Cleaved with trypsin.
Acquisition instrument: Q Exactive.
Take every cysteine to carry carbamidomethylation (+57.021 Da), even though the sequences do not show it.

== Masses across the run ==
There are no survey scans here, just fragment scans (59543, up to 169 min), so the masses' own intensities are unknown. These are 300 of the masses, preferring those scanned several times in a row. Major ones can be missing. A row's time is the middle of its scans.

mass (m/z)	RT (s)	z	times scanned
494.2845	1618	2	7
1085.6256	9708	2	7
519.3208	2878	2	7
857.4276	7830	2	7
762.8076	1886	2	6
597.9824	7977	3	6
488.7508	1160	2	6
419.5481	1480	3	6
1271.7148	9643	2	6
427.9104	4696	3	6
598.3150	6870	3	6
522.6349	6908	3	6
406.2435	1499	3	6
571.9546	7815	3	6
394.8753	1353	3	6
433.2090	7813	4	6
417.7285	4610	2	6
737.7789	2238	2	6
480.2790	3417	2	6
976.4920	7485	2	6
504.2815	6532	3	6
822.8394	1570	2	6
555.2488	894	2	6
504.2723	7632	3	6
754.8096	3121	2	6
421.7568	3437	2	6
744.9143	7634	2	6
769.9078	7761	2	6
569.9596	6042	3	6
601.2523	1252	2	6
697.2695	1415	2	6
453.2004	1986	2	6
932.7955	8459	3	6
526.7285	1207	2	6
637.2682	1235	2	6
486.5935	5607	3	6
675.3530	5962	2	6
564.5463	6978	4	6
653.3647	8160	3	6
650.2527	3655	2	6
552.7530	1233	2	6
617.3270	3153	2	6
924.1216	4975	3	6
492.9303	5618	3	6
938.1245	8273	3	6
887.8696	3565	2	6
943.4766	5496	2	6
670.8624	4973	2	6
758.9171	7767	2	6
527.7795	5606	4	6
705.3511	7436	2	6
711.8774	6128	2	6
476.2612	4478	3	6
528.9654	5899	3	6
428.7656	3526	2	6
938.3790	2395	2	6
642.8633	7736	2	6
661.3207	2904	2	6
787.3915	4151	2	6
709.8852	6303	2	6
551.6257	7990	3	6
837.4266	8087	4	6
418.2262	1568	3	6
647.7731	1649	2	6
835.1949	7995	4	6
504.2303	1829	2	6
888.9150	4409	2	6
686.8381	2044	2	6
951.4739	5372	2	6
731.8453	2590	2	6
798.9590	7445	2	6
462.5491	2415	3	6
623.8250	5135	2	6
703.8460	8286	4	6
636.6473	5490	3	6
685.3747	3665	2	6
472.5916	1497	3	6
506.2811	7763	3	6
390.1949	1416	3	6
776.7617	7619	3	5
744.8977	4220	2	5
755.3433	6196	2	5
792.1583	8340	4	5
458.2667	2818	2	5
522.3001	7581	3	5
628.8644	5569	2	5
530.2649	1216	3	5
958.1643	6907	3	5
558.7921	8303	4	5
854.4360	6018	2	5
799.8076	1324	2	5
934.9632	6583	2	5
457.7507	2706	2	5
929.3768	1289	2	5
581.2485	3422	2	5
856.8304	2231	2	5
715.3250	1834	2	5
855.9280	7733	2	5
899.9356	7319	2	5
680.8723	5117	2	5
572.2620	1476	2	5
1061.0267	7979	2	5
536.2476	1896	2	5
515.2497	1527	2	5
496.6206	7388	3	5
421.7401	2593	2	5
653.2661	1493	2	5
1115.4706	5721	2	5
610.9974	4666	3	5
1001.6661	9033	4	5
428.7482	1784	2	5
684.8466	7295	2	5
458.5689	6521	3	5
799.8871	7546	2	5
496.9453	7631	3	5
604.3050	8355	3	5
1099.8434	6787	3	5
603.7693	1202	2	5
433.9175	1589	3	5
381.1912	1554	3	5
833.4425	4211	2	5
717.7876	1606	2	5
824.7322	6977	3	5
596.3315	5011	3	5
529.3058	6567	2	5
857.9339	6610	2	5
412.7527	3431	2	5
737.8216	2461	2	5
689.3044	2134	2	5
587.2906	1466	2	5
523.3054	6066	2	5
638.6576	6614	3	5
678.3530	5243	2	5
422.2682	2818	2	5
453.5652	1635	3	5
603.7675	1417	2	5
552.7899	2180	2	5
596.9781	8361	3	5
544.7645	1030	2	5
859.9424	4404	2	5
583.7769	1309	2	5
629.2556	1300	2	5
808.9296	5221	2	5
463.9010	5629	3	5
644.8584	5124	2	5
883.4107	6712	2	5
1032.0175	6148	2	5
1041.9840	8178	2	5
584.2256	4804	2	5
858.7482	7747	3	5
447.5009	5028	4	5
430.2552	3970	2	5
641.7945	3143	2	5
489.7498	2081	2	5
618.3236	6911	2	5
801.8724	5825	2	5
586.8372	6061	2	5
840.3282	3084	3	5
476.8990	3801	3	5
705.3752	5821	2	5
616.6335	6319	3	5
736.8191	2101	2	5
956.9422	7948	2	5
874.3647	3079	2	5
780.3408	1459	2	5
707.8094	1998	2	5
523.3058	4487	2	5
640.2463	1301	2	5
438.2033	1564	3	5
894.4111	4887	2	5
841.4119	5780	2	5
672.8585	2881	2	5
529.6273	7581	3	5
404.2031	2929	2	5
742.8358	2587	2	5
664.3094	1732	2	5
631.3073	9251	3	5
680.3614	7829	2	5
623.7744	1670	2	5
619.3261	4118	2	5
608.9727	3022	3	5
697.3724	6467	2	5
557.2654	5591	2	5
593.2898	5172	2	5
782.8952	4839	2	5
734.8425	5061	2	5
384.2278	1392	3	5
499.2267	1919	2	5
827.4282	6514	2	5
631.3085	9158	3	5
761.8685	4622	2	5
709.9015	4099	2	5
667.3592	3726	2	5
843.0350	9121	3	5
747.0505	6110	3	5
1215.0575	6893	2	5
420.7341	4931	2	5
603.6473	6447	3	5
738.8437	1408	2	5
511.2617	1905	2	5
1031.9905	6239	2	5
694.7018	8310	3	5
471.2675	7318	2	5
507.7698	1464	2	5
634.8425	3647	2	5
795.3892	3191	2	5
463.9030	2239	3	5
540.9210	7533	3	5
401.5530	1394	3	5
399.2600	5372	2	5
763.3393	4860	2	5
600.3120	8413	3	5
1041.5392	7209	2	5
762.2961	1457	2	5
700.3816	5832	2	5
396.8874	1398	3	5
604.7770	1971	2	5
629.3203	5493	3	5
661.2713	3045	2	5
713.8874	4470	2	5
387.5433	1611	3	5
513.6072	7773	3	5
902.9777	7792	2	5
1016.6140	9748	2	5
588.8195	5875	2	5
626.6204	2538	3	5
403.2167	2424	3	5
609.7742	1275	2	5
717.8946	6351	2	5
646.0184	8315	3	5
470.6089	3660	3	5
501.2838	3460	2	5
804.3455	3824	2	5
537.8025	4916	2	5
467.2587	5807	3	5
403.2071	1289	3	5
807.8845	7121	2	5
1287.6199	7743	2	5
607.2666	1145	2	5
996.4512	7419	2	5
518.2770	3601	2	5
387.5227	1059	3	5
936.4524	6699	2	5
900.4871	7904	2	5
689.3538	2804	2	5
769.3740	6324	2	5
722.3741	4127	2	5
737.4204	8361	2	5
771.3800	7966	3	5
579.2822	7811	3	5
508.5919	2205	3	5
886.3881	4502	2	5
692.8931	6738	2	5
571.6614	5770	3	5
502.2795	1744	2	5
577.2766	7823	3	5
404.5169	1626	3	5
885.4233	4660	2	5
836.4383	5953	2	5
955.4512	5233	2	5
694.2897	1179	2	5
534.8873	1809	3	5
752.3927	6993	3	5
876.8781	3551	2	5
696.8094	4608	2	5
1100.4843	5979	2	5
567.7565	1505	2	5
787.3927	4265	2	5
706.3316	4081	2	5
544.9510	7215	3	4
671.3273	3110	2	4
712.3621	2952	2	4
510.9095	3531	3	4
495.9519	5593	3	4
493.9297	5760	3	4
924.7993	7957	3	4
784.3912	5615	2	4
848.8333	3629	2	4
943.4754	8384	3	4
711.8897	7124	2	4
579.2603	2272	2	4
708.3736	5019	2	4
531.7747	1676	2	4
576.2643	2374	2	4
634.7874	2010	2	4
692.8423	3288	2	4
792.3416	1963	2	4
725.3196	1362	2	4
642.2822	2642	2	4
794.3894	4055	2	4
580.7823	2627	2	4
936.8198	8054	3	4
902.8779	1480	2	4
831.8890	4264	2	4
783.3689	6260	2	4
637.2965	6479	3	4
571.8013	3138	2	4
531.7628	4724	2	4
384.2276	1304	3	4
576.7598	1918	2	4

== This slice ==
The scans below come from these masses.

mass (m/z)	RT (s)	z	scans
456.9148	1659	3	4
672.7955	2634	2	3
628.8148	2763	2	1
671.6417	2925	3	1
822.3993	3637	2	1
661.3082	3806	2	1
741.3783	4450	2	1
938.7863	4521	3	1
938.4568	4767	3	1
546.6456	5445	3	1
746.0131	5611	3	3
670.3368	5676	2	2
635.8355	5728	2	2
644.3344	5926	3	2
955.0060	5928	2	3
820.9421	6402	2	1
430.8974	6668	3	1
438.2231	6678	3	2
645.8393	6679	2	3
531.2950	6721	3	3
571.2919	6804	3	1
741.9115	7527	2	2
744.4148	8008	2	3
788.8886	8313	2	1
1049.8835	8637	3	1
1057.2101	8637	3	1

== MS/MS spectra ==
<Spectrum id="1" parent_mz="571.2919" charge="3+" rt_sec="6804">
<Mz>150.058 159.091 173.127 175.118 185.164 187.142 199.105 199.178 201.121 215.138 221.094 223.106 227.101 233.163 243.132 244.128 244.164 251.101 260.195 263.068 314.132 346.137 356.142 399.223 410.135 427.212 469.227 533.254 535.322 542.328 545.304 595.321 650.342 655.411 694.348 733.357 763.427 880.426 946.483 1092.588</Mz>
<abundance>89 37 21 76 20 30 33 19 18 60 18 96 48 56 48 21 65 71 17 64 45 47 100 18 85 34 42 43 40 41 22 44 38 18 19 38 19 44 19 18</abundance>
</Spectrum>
Suggested sequence: none found

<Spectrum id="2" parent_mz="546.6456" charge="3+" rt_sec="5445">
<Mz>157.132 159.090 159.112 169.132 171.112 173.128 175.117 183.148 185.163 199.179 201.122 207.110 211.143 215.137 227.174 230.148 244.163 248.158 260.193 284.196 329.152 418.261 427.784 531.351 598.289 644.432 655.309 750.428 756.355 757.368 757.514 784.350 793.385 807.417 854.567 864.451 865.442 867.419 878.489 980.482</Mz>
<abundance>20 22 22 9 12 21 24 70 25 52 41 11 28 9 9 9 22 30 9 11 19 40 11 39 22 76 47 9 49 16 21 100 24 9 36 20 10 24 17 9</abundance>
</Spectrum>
Suggested sequence: GDRPATGEPILLGITK
Certainty: 99%
Peak assignments: 171.11 internal-LG | 183.15 internal-PI-CO | 199.18 internal-IL-CO | 201.12 y4-NH3 2+ | 211.14 internal-PI | 215.14 internal-IT | 227.17 internal-IL | 230.15 y2-H2O | 248.16 y2 | 284.20 internal-LLG | 329.15 b3 | 418.26 y4 | 427.78 y8 2+ | 531.35 y5 | 598.29 b6 | 644.43 y6 | 655.31 b7 | 756.36 a8 | 757.51 y7 | 784.35 b8 | 854.57 y8

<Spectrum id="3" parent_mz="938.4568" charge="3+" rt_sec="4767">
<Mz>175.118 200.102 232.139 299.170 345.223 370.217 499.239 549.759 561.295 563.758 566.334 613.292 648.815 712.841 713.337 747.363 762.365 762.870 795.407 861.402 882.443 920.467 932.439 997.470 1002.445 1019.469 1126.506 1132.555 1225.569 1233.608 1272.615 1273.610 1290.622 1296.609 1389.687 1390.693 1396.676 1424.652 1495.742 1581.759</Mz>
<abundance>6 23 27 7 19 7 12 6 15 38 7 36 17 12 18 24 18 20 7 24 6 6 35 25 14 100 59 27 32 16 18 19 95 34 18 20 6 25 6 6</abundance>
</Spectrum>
Suggested sequence: AAARPVNDSDEVAQVGTISANGESEIGR
Certainty: 99%
Peak assignments: 175.12 y1 | 200.10 internal-AQ | 232.14 y2 | 299.17 internal-VAQ | 345.22 y3 | 370.22 b4 | 499.24 b10 2+ | 561.30 y5 | 563.76 b11 2+ | 566.33 b6 | 613.29 b12 2+ | 648.82 b13 2+ | 712.84 b14 2+ | 713.34 b14 2+ isotope | 747.36 y7 | 762.37 b15 2+ | 762.87 b15 2+ isotope | 795.41 b8 | 861.40 y8 | 882.44 b9 | 932.44 y9 | 997.47 b10 | 1002.45 y10-NH3 | 1019.47 y10 | 1126.51 b11 | 1132.56 y11 | 1225.57 b12 | 1233.61 y12 | 1272.62 y13-H2O | 1273.61 y13-NH3 | 1290.62 y13 | 1296.61 b13 | 1389.69 y14 | 1390.69 y14 isotope | 1396.68 a14 | 1424.65 b14

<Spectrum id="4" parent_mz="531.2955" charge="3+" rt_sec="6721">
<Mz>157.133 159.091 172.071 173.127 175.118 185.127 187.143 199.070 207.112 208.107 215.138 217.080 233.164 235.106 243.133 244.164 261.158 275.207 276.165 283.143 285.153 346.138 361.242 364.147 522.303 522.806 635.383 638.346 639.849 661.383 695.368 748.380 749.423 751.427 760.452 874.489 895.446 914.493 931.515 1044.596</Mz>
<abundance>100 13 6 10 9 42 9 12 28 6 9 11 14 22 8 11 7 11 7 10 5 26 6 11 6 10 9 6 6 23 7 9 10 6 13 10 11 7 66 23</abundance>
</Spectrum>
Suggested sequence: ALESFLGNVEGSLKK
Certainty: 99%
Peak assignments: 157.13 a2 | 172.07 internal-GN | 185.13 b2 | 199.07 internal-ES-H2O | 207.11 internal-SF-CO | 215.14 internal-LE-CO | 217.08 internal-ES | 233.16 internal-FL-CO | 235.11 internal-SF | 243.13 internal-LE | 261.16 internal-FL | 275.21 y2 | 285.15 internal-LGN | 346.14 internal-ESF-H2O | 364.15 internal-ESF | 522.81 y10 2+ | 639.85 y12 2+ | 661.38 y6 | 695.37 y13-H2O 2+ | 760.45 y7 | 874.49 y8 | 914.49 y9-NH3 | 931.52 y9 | 1044.60 y10

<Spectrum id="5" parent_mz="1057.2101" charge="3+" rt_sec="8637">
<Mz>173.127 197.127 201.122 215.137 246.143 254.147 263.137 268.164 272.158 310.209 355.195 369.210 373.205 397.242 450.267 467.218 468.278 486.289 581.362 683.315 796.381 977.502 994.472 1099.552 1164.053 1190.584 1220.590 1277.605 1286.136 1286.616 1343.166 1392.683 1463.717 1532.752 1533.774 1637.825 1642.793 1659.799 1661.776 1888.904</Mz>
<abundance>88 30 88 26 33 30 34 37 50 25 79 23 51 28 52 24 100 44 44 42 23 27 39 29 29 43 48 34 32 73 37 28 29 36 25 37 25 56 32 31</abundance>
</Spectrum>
Suggested sequence: TVATLLGGGSDPVISAAPTGAWTHLITDQALN with a sodium ion in place of a proton (+21.982 Da) (unlocalised)
Certainty: 40%
Peak assignments: 173.13 a2 | 197.13 internal-PV | 201.12 b2 | 215.14 internal-TL | 246.14 y2 | 254.15 b3-H2O | 272.16 b3 | 310.21 internal-PVI | 355.20 b4-H2O | 373.21 b4 | 397.24 internal-PVIS | 468.28 b5-H2O | 486.29 b5 | 581.36 b6-H2O | 796.38 y7 | 1099.55 y21 2+ | 1220.59 y24-NH3 2+ | 1277.61 y26-NH3 2+ | 1659.80 y15 | 1888.90 y18

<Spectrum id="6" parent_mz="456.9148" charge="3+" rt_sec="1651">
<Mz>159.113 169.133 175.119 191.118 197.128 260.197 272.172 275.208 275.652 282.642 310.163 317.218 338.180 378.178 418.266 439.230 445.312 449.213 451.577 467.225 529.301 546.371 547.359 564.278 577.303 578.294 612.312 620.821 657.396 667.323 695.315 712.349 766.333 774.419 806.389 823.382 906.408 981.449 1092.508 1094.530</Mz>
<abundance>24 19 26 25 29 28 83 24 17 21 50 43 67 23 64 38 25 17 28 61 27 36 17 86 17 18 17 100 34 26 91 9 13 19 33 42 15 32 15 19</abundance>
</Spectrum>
Suggested sequence: none found

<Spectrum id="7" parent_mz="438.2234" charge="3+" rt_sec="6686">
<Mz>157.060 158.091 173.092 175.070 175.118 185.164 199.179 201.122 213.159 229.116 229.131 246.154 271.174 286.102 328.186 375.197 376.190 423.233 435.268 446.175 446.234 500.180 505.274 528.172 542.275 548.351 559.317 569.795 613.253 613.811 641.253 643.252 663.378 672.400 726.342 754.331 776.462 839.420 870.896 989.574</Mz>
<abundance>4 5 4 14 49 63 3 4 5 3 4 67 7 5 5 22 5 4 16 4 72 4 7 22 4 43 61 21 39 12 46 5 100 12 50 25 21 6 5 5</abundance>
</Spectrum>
Suggested sequence: SSEMALILAEAR + a sodium ion in place of a proton (+21.982 Da) (site open)
Certainty: 90%
Peak assignments: 157.06 b2-H2O | 158.09 y1-NH3 | 175.07 b2 | 175.12 y1 | 229.13 y2-NH3 | 246.15 y2 | 375.20 y3 | 446.23 y4 | 528.17 b5 | 559.32 y5 | 569.80 y10 2+ | 641.25 b6 | 672.40 y6 | 726.34 a7 | 754.33 b7

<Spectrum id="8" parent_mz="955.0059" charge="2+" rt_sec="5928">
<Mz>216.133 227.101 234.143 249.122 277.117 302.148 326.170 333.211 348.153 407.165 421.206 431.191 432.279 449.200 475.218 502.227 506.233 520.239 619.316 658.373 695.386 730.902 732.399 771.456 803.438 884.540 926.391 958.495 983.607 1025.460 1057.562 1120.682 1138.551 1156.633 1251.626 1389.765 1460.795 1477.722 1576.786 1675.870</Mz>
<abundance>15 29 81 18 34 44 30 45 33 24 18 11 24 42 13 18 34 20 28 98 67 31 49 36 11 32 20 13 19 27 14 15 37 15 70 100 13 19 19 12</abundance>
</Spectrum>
Suggested sequence: ATFEAPGDHVILPEVVSK
Certainty: 99%
Peak assignments: 216.13 y2-H2O | 227.10 internal-PE | 234.14 y2 | 249.12 internal-TF | 277.12 internal-FE | 302.15 b3-H2O | 326.17 internal-PEV | 333.21 y3 | 348.15 internal-FEA | 407.17 internal-PGDH | 421.21 a4 | 431.19 b4-H2O | 432.28 y4 | 449.20 b4 | 502.23 b5-H2O | 506.23 internal-PGDHV | 520.24 b5 | 619.32 internal-PGDHVI | 658.37 y6 | 695.39 y13 2+ | 730.90 y14 2+ | 771.46 y7 | 884.54 y8 | 926.39 b9 | 983.61 y9 | 1025.46 b10 | 1138.55 b11 | 1251.63 b12 | 1389.77 y13 | 1460.80 y14 | 1477.72 b14 | 1576.79 b15 | 1675.87 b16

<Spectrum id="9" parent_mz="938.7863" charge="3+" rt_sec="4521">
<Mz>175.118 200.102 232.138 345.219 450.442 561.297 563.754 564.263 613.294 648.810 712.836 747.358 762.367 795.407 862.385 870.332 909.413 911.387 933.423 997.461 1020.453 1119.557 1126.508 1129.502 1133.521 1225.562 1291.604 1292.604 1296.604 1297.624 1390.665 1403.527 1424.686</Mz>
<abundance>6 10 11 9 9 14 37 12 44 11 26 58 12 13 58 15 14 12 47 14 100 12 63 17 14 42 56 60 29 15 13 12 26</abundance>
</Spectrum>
Relative to scan 3, this peptide measures about 0.99 Da heavier. Recurring here: scan 3's b13 2+, b14 2+, b15 2+, y1, y2, y3, y5 and y7. Moved by the same mass: that scan's y8 to 862.39, y9 to 933.42, y10 to 1020.45, y11 to 1133.52, y13 to 1291.60.
Suggested sequence: AAARPVNDSDEVAQVGTISAN(deam)GESEIGR
Certainty: 99%
Peak assignments: 175.12 y1 | 200.10 internal-AQ | 232.14 y2 | 345.22 y3 | 561.30 y5 | 563.75 b11 2+ | 613.29 b12 2+ | 648.81 b13 2+ | 712.84 b14 2+ | 747.36 y7 | 762.37 b15 2+ | 795.41 b8 | 862.39 y8 | 933.42 y9 | 997.46 b10 | 1020.45 y10 | 1126.51 b11 | 1133.52 y11 | 1225.56 b12 | 1291.60 y13 | 1292.60 y25-NH3 2+ | 1296.60 b13 | 1390.67 y14 | 1424.69 b14

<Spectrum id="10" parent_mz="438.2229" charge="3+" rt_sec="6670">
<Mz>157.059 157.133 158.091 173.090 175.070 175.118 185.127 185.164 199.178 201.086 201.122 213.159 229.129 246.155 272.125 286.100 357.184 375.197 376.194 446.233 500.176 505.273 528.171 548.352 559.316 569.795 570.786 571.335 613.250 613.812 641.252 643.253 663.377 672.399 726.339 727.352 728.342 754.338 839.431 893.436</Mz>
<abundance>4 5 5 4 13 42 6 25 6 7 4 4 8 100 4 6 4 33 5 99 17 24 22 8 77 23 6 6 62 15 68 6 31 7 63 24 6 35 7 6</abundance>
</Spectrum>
Same precursor as scan 7 and at about the same time. Recurring here: that scan's b7, y1, y2, y3, y4, y5, y6 and y10 2+.
Suggested sequence: SSEMALILAEAR with a sodium ion in place of a proton (+21.982 Da); the site is not settled
Certainty: 90%
Peak assignments: 157.06 b2-H2O | 157.13 internal-AL-CO | 158.09 y1-NH3 | 173.09 internal-AE-CO | 175.07 b2 | 175.12 y1 | 185.13 internal-AL | 201.09 internal-AE | 229.13 y2-NH3 | 246.16 y2 | 272.13 internal-AEA | 357.18 y3-H2O | 375.20 y3 | 446.23 y4 | 500.18 a5 | 528.17 b5 | 559.32 y5 | 569.80 y10 2+ | 641.25 b6 | 672.40 y6 | 726.34 a7 | 754.34 b7

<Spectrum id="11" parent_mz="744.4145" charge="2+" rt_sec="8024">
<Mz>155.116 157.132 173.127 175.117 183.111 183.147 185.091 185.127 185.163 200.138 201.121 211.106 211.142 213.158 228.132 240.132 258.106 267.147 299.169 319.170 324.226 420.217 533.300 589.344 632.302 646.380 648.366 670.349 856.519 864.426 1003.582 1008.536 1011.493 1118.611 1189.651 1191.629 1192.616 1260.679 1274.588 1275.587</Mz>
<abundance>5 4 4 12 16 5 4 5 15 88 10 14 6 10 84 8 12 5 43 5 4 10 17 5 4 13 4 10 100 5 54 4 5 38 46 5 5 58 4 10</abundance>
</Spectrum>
Suggested sequence: NIAADFPIILTSGR
Certainty: 99%
Peak assignments: 157.13 internal-IA-CO | 175.12 y1 | 183.15 internal-PI-CO | 185.13 internal-IA | 200.14 a2 | 211.11 b2-NH3 | 211.14 internal-PI | 228.13 b2 | 258.11 internal-AAD | 299.17 b3 | 319.17 y3 | 324.23 internal-PII | 420.22 y4 | 533.30 y5 | 632.30 b6 | 646.38 y6 | 856.52 y8 | 1003.58 y9 | 1118.61 y10 | 1189.65 y11 | 1260.68 y12

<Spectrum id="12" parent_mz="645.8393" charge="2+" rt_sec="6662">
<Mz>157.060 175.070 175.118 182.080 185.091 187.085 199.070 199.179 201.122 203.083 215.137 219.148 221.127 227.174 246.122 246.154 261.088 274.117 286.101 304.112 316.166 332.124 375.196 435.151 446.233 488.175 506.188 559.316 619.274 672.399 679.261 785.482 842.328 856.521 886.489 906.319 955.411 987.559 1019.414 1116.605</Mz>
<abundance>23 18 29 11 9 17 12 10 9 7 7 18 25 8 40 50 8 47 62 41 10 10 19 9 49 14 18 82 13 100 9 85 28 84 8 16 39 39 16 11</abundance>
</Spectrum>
Against scan 10, this peptide measures about 21.98 Da lighter. Recurring here: that scan's b2, y1, y2, y3, y4, y5 and y6. Shifted by that mass: scan 10's b5 to 506.19, b6 to 619.27.
Suggested sequence: SSEMALILAEAR
Certainty: 99%
Peak assignments: 157.06 b2-H2O | 175.07 b2 | 175.12 y1 | 199.18 internal-LI-CO | 203.08 internal-MA | 227.17 internal-LI | 246.15 y2 | 261.09 internal-EM | 286.10 b3-H2O | 304.11 b3 | 316.17 internal-MAL | 332.12 internal-EMA | 375.20 y3 | 435.15 b4 | 446.23 y4 | 488.18 b5-H2O | 506.19 b5 | 559.32 y5 | 619.27 b6 | 672.40 y6 | 785.48 y7 | 856.52 y8 | 987.56 y9 | 1116.61 y10

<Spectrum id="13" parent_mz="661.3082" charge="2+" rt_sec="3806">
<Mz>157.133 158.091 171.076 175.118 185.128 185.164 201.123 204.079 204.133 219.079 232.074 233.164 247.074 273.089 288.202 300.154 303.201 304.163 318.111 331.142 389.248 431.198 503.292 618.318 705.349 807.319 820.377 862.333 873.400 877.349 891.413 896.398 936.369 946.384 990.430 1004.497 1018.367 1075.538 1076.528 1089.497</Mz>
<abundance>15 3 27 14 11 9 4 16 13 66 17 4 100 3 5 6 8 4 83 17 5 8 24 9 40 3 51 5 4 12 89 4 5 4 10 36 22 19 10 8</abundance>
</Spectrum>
Suggested sequence: DMALADSDNTIR
Certainty: 99%
Peak assignments: 157.13 internal-AL-CO | 158.09 y1-NH3 | 175.12 y1 | 185.13 internal-AL | 219.08 a2 | 247.07 b2 | 288.20 y2 | 300.15 internal-LAD | 318.11 b3 | 389.25 y3 | 431.20 b4 | 503.29 y4 | 618.32 y5 | 705.35 y6 | 820.38 y7 | 873.40 y8-H2O | 891.41 y8 | 1004.50 y9 | 1075.54 y10

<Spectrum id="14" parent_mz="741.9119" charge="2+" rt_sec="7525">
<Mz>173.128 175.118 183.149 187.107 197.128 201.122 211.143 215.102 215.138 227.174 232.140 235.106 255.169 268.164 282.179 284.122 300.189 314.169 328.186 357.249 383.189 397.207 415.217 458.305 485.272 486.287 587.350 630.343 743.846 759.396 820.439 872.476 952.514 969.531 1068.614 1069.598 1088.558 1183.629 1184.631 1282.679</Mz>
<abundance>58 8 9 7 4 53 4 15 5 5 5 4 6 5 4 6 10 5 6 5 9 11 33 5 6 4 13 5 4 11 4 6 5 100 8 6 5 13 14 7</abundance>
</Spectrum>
Suggested sequence: SIVDVPIGDELLGR
Certainty: 99%
Peak assignments: 173.13 a2 | 175.12 y1 | 183.15 internal-PI-CO | 187.11 internal-VD-CO | 197.13 internal-VP | 201.12 b2 | 211.14 internal-PI | 215.10 internal-VD | 227.17 internal-LL | 232.14 y2 | 268.16 internal-PIG | 282.18 b3-H2O | 300.19 b3 | 314.17 internal-VDV | 328.19 internal-IVD | 383.19 internal-PIGD | 397.21 b4-H2O | 415.22 b4 | 458.31 y4 | 485.27 y9 2+ | 587.35 y5 | 759.40 y7 | 872.48 y8 | 952.51 y9-NH3 | 969.53 y9 | 1068.61 y10 | 1183.63 y11 | 1184.63 y11 isotope | 1282.68 y12

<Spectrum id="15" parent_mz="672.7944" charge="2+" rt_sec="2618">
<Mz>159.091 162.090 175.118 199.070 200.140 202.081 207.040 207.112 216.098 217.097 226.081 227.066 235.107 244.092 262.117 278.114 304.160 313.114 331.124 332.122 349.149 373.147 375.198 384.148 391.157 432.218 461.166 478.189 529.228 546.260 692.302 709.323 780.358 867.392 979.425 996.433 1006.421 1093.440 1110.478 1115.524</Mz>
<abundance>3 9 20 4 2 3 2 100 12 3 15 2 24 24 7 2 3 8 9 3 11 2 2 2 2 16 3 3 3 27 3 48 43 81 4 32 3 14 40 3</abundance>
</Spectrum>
Suggested sequence: SFNESAYNGAER
Certainty: 99%
Peak assignments: 175.12 y1 | 207.11 a2 | 216.10 internal-NE-CO | 217.10 b2-H2O | 226.08 internal-NE-H2O | 235.11 b2 | 244.09 internal-NE | 262.12 internal-FN | 278.11 internal-YN | 304.16 y2 | 313.11 internal-NES-H2O | 331.12 internal-NES | 332.12 b3-NH3 | 349.15 b3 | 373.15 internal-FNE-H2O | 375.20 y3 | 391.16 internal-FNE | 432.22 y4 | 461.17 b4-NH3 | 478.19 b4 | 546.26 y5 | 692.30 y6-NH3 | 709.32 y6 | 780.36 y7 | 867.39 y8 | 996.43 y9 | 1093.44 y10-NH3 | 1110.48 y10

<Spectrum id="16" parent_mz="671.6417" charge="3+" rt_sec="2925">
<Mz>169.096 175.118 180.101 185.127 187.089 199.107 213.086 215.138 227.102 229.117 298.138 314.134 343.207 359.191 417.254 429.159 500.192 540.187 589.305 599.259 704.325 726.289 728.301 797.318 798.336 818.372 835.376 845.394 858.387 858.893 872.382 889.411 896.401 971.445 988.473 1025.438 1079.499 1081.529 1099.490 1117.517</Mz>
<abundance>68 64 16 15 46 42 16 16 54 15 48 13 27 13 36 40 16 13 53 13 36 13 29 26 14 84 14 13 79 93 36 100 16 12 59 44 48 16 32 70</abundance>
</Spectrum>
Suggested sequence: APEPDTDAVEVANDGDNKR
Certainty: 99%
Peak assignments: 169.10 b2 | 175.12 y1 | 199.11 internal-PE-CO | 213.09 internal-PD | 227.10 internal-PE | 229.12 internal-VE | 298.14 b3 | 314.13 internal-PDT | 417.25 y3 | 429.16 internal-PDTD | 500.19 internal-PDTDA | 589.31 y5 | 704.33 y6 | 726.29 b7 | 797.32 b8 | 818.37 y7 | 858.39 y16 2+ | 858.89 y16 2+ isotope | 872.38 y8-NH3 | 889.41 y8 | 896.40 b9 | 971.45 y18 2+ | 988.47 y9 | 1025.44 b10 | 1099.49 y10-H2O | 1117.52 y10

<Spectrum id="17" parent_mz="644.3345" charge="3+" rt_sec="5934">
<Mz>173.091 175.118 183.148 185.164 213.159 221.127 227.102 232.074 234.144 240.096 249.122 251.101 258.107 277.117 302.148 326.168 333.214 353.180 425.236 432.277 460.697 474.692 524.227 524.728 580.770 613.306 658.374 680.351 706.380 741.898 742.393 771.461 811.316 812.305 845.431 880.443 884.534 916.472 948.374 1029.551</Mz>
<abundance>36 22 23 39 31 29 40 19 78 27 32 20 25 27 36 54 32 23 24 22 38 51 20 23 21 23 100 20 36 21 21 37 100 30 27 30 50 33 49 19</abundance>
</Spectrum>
Compared with scan 8, the neutral mass is about 21.98 Da heavier. Recurring here: that scan's y2, y3, y4, y6, y7 and y8. Moved by the same mass, divided by the ion's charge: scan 8's b9 to 948.37, y13 2+ to 706.38, y14 2+ to 741.90.
Suggested sequence: ATFEAPGDHVILPEVVSK plus a sodium ion in place of a proton (+21.982 Da), site not determined
Certainty: 90%
Peak assignments: 173.09 b2 | 185.16 internal-VI-CO | 213.16 internal-VI | 221.13 internal-TF-CO | 227.10 internal-PE | 234.14 y2 | 249.12 internal-TF | 277.12 internal-FE | 302.15 b3-H2O | 326.17 internal-PEV | 333.21 y3 | 425.24 internal-PEVV | 432.28 y4 | 474.69 b9 2+ | 524.23 b10 2+ | 524.73 b10 2+ isotope | 580.77 b11 2+ | 658.37 y6 | 706.38 y13 2+ | 741.90 y14 2+ | 742.39 y14 2+ isotope | 771.46 y7 | 811.32 b8 | 884.53 y8 | 948.37 b9

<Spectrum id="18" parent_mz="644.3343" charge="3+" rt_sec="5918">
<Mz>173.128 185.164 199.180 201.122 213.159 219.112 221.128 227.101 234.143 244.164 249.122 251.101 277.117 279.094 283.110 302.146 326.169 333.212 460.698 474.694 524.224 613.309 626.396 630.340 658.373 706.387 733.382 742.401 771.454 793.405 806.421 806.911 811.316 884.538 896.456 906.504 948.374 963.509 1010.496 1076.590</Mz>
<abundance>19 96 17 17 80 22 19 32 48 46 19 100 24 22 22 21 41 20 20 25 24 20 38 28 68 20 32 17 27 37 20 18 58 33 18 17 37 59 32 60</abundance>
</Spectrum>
Same precursor as scan 17 and at about the same time. The peaks in common include scan 17's b9 2+, b10 2+, y2, y3, y6, y7, y8 and y13 2+.
Suggested sequence: ATFEAPGDHVILPEVVSK with a sodium ion in place of a proton (+21.982 Da); the site is not settled
Certainty: 90%
Peak assignments: 234.14 y2 | 302.15 b3-H2O | 326.17 internal-PEV | 333.21 y3 | 474.69 b9 2+ | 524.22 b10 2+ | 658.37 y6 | 706.39 y13 2+ | 733.38 y14-NH3 2+ | 771.45 y7 | 806.42 y15 2+ | 811.32 b8 | 884.54 y8 | 948.37 b9

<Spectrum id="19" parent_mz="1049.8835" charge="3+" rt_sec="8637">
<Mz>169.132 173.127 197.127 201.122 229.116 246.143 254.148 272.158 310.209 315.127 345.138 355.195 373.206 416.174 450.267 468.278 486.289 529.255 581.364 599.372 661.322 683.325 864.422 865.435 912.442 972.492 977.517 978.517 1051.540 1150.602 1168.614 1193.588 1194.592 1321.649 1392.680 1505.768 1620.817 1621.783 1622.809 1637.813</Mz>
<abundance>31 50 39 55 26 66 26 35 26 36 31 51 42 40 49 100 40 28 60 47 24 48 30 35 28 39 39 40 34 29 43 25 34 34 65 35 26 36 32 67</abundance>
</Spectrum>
Suggested sequence: TVATLLGGGSDPVISAAPTGAWTHLITDQALN
Certainty: 90%
Peak assignments: 169.13 internal-PV-CO | 173.13 a2 | 197.13 internal-PV | 201.12 b2 | 229.12 y2-NH3 | 246.14 y2 | 254.15 b3-H2O | 272.16 b3 | 310.21 internal-PVI | 315.13 internal-DQA | 345.14 internal-TDQ | 355.20 b4-H2O | 373.21 b4 | 416.17 internal-TDQA | 468.28 b5-H2O | 486.29 b5 | 581.36 b6-H2O | 599.37 b6 | 972.49 b11 | 1051.54 b12-H2O | 1150.60 b13-H2O | 1168.61 b13 | 1637.81 y15

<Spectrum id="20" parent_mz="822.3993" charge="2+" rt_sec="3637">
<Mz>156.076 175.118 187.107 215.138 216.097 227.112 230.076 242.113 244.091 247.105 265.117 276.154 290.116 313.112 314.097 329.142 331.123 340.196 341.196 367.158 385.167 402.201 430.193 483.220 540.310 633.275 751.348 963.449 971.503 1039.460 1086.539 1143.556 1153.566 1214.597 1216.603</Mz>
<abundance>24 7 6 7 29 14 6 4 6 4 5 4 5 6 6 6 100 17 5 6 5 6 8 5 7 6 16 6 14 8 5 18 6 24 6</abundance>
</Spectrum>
Suggested sequence: TNDVAGDGTTTATVLAH
Certainty: 99%
Peak assignments: 156.08 y1 | 216.10 b2 | 227.11 y2 | 230.08 internal-ND | 244.09 internal-AGD | 313.11 b3-H2O | 314.10 b3-NH3 | 329.14 internal-NDV | 331.12 b3 | 340.20 y3 | 430.19 b4 | 483.22 b5-H2O | 540.31 y5 | 971.50 y10 | 1086.54 y11 | 1143.56 y12 | 1214.60 y13

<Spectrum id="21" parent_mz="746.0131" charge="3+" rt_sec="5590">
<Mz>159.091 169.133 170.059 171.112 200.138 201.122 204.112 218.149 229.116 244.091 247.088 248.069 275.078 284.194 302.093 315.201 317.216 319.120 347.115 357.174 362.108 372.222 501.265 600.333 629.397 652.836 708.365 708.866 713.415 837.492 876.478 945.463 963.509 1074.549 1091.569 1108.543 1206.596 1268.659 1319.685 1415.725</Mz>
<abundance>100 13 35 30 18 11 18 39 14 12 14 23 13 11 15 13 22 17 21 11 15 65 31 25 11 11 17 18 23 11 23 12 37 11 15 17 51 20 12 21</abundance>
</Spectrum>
Suggested sequence: WCSCNIFSTQDHAAAAVVAK
Certainty: 90%
Peak assignments: 159.09 imm. W | 200.14 y4-NH3 2+ | 201.12 y2-NH3 | 218.15 y2 | 315.20 y7 2+ | 317.22 y3 | 319.12 a2 | 347.12 b2 | 629.40 y7 | 708.37 y14 2+ | 708.87 y14 2+ isotope | 837.49 y9 | 945.46 y18 2+ | 1268.66 y13 | 1415.73 y14

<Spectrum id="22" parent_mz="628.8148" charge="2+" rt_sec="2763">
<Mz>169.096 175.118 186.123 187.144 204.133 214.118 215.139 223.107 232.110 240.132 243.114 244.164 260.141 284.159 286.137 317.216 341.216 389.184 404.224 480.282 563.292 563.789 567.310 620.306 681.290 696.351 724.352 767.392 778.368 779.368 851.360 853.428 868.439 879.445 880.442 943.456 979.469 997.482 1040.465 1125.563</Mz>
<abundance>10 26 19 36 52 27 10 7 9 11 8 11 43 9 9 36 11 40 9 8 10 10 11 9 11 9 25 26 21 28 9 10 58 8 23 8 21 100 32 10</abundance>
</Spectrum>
Suggested sequence: MKETSEAYLGK
Certainty: 99%
Peak assignments: 186.12 y2-H2O | 204.13 y2 | 243.11 b2-NH3 | 260.14 b2 | 317.22 y3 | 389.18 b3 | 480.28 y4 | 563.29 y10 2+ | 563.79 y10 2+ isotope | 767.39 y7 | 868.44 y8 | 979.47 y9-H2O | 997.48 y9

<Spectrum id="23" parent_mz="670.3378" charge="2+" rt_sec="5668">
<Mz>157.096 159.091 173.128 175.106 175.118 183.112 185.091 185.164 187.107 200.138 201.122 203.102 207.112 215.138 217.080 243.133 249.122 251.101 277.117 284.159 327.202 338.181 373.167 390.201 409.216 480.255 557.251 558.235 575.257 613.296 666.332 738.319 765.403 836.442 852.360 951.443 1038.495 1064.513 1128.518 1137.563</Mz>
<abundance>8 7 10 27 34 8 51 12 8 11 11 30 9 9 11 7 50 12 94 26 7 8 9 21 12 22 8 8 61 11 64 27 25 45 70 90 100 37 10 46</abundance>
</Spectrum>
Suggested sequence: TTVSDAVWAAYR
Certainty: 99%
Peak assignments: 159.09 imm. W | 173.13 internal-TV-CO | 175.11 a2 | 175.12 y1 | 183.11 internal-TV-H2O | 185.09 b2-H2O | 187.11 internal-VS | 201.12 internal-TV | 203.10 b2 | 284.16 b3-H2O | 338.18 y2 | 409.22 y3 | 480.26 y4 | 557.25 b6-H2O | 666.33 y5 | 765.40 y6 | 836.44 y7 | 1038.50 y9 | 1137.56 y10

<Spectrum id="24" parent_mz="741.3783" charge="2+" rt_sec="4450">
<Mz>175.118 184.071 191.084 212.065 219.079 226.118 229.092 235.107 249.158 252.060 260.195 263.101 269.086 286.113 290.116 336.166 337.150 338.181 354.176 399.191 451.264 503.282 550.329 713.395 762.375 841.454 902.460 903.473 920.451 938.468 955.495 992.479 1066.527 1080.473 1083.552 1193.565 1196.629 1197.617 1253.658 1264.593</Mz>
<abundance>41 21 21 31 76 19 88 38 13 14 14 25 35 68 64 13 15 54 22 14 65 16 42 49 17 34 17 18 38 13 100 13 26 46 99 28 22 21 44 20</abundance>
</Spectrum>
Suggested sequence: NNGLQNQYVIYR
Certainty: 99%
Peak assignments: 175.12 y1 | 212.07 b2-NH3 | 229.09 b2 | 269.09 b3-NH3 | 286.11 b3 | 338.18 y2 | 451.26 y3 | 550.33 y4 | 713.40 y5 | 841.45 y6 | 938.47 y7-NH3 | 955.50 y7 | 1066.53 y8-NH3 | 1083.55 y8 | 1196.63 y9 | 1253.66 y10

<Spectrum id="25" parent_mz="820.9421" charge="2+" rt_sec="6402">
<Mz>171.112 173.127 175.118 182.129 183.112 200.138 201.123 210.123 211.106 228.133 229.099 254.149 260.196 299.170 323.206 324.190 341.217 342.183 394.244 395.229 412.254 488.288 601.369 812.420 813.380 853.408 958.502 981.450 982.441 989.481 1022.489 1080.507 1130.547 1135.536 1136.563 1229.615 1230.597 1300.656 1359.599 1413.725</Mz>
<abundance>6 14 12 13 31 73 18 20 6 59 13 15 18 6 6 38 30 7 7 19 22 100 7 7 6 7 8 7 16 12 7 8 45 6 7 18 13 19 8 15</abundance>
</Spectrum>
Suggested sequence: QVIAVGDGANDIPMLK
Certainty: 90%
Peak assignments: 171.11 internal-AV | 200.14 a2 | 210.12 b2-H2O | 211.11 b2-NH3 | 228.13 b2 | 229.10 internal-PM | 260.20 y2 | 323.21 b3-H2O | 324.19 b3-NH3 | 341.22 b3 | 342.18 internal-IPM | 394.24 b4-H2O | 395.23 b4-NH3 | 412.25 b4 | 488.29 y4 | 601.37 y5 | 812.42 p-NH3 2+ | 958.50 y9 | 1022.49 b11-H2O | 1130.55 y11 | 1136.56 b12-NH3 | 1229.62 y12 | 1300.66 y13 | 1413.73 y14

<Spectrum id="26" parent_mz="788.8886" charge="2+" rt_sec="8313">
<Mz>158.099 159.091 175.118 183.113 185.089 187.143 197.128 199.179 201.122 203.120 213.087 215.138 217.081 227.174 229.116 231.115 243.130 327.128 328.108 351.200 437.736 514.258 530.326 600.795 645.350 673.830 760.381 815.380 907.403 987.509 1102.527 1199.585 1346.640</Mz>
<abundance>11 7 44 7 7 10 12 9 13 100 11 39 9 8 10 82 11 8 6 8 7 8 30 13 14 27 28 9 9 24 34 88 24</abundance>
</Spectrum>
Suggested sequence: MVFPDNLDDILER
Certainty: 99%
Peak assignments: 175.12 y1 | 185.09 internal-PD-CO | 199.18 internal-IL-CO | 201.12 internal-LD-CO | 203.12 a2 | 213.09 internal-PD | 215.14 internal-LE-CO | 227.17 internal-IL | 229.12 internal-LD | 231.12 b2 | 243.13 internal-LE | 327.13 internal-PDN | 530.33 y4 | 645.35 y5 | 673.83 y11 2+ | 760.38 y6 | 987.51 y8 | 1102.53 y9 | 1199.59 y10 | 1346.64 y11

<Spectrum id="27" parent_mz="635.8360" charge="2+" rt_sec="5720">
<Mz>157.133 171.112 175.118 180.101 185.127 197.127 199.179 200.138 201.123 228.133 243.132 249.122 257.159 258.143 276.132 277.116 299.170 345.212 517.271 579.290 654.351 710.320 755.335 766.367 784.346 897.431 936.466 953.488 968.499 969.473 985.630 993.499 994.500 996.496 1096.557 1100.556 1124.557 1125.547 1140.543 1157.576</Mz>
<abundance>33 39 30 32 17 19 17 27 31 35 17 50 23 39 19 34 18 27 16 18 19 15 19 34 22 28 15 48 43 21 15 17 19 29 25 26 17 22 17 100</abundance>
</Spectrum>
Suggested sequence: IGFSEVELVQK + a sodium ion in place of a proton (+21.982 Da) (site open)
Certainty: 90%
Peak assignments: 171.11 b2 | 257.16 y2-H2O | 258.14 y2-NH3 | 579.29 y10 2+ | 784.35 b7 | 897.43 b8 | 936.47 y8-NH3 | 953.49 y8 | 968.50 a9 | 996.50 b9 | 1096.56 a10 | 1100.56 y9 | 1124.56 b10 | 1140.54 y10-NH3 | 1157.58 y10

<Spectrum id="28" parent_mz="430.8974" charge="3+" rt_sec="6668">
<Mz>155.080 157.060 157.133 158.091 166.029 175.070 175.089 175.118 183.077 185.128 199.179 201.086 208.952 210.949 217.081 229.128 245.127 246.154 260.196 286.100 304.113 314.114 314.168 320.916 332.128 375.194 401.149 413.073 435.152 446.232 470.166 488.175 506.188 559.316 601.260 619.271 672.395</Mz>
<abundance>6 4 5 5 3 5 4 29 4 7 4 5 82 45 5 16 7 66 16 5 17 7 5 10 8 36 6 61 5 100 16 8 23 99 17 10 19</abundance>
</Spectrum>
Same neutral mass as scan 12, at another charge and at about the same time. Recurring here: scan 12's b5, b6, y1, y2, y3, y4, y5 and y6.
Suggested sequence: SSEMALILAEAR
Certainty: 99%
Peak assignments: 157.06 b2-H2O | 157.13 internal-AL-CO | 158.09 y1-NH3 | 175.07 b2 | 175.12 y1 | 183.08 internal-AE-H2O | 185.13 internal-AL | 201.09 internal-AE | 217.08 internal-SE | 229.13 y2-NH3 | 246.15 y2 | 286.10 b3-H2O | 304.11 b3 | 314.11 internal-EMA-H2O | 314.17 internal-LAE | 332.13 internal-EMA | 375.19 y3 | 435.15 b4 | 446.23 y4 | 488.18 b5-H2O | 506.19 b5 | 559.32 y5 | 601.26 b6-H2O | 619.27 b6 | 672.40 y6

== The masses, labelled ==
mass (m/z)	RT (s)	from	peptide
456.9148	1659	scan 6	not assigned
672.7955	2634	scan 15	SFNESAYNGAER
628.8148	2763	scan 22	MKETSEAYLGK
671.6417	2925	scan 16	APEPDTDAVEVANDGDNKR
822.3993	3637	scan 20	TNDVAGDGTTTATVLAH
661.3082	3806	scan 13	DMALADSDNTIR
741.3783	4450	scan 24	NNGLQNQYVIYR
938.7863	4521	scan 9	AAARPVNDSDEVAQVGTISAN(deam)GESEIGR
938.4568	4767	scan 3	AAARPVNDSDEVAQVGTISANGESEIGR
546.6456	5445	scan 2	GDRPATGEPILLGITK
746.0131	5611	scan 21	WCSCNIFSTQDHAAAAVVAK
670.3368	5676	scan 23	TTVSDAVWAAYR
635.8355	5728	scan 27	IGFSEVELVQK, carrying a sodium ion in place of a proton (+21.982 Da) at an undetermined site
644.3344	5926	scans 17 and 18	ATFEAPGDHVILPEVVSK with a sodium ion in place of a proton (+21.982 Da); the site is not settled
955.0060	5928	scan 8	ATFEAPGDHVILPEVVSK
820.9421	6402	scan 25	QVIAVGDGANDIPMLK
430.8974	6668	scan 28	SSEMALILAEAR
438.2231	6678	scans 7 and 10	SSEMALILAEAR plus a sodium ion in place of a proton (+21.982 Da), site not determined
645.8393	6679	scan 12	SSEMALILAEAR
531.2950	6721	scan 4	ALESFLGNVEGSLKK
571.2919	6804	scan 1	not assigned
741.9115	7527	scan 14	SIVDVPIGDELLGR
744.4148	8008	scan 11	NIAADFPIILTSGR
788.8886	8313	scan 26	MVFPDNLDDILER
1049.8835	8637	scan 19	TVATLLGGGSDPVISAAPTGAWTHLITDQALN
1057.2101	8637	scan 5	TVATLLGGGSDPVISAAPTGAWTHLITDQALN and a sodium ion in place of a proton (+21.982 Da), position not fixed by the fragments (only a guess)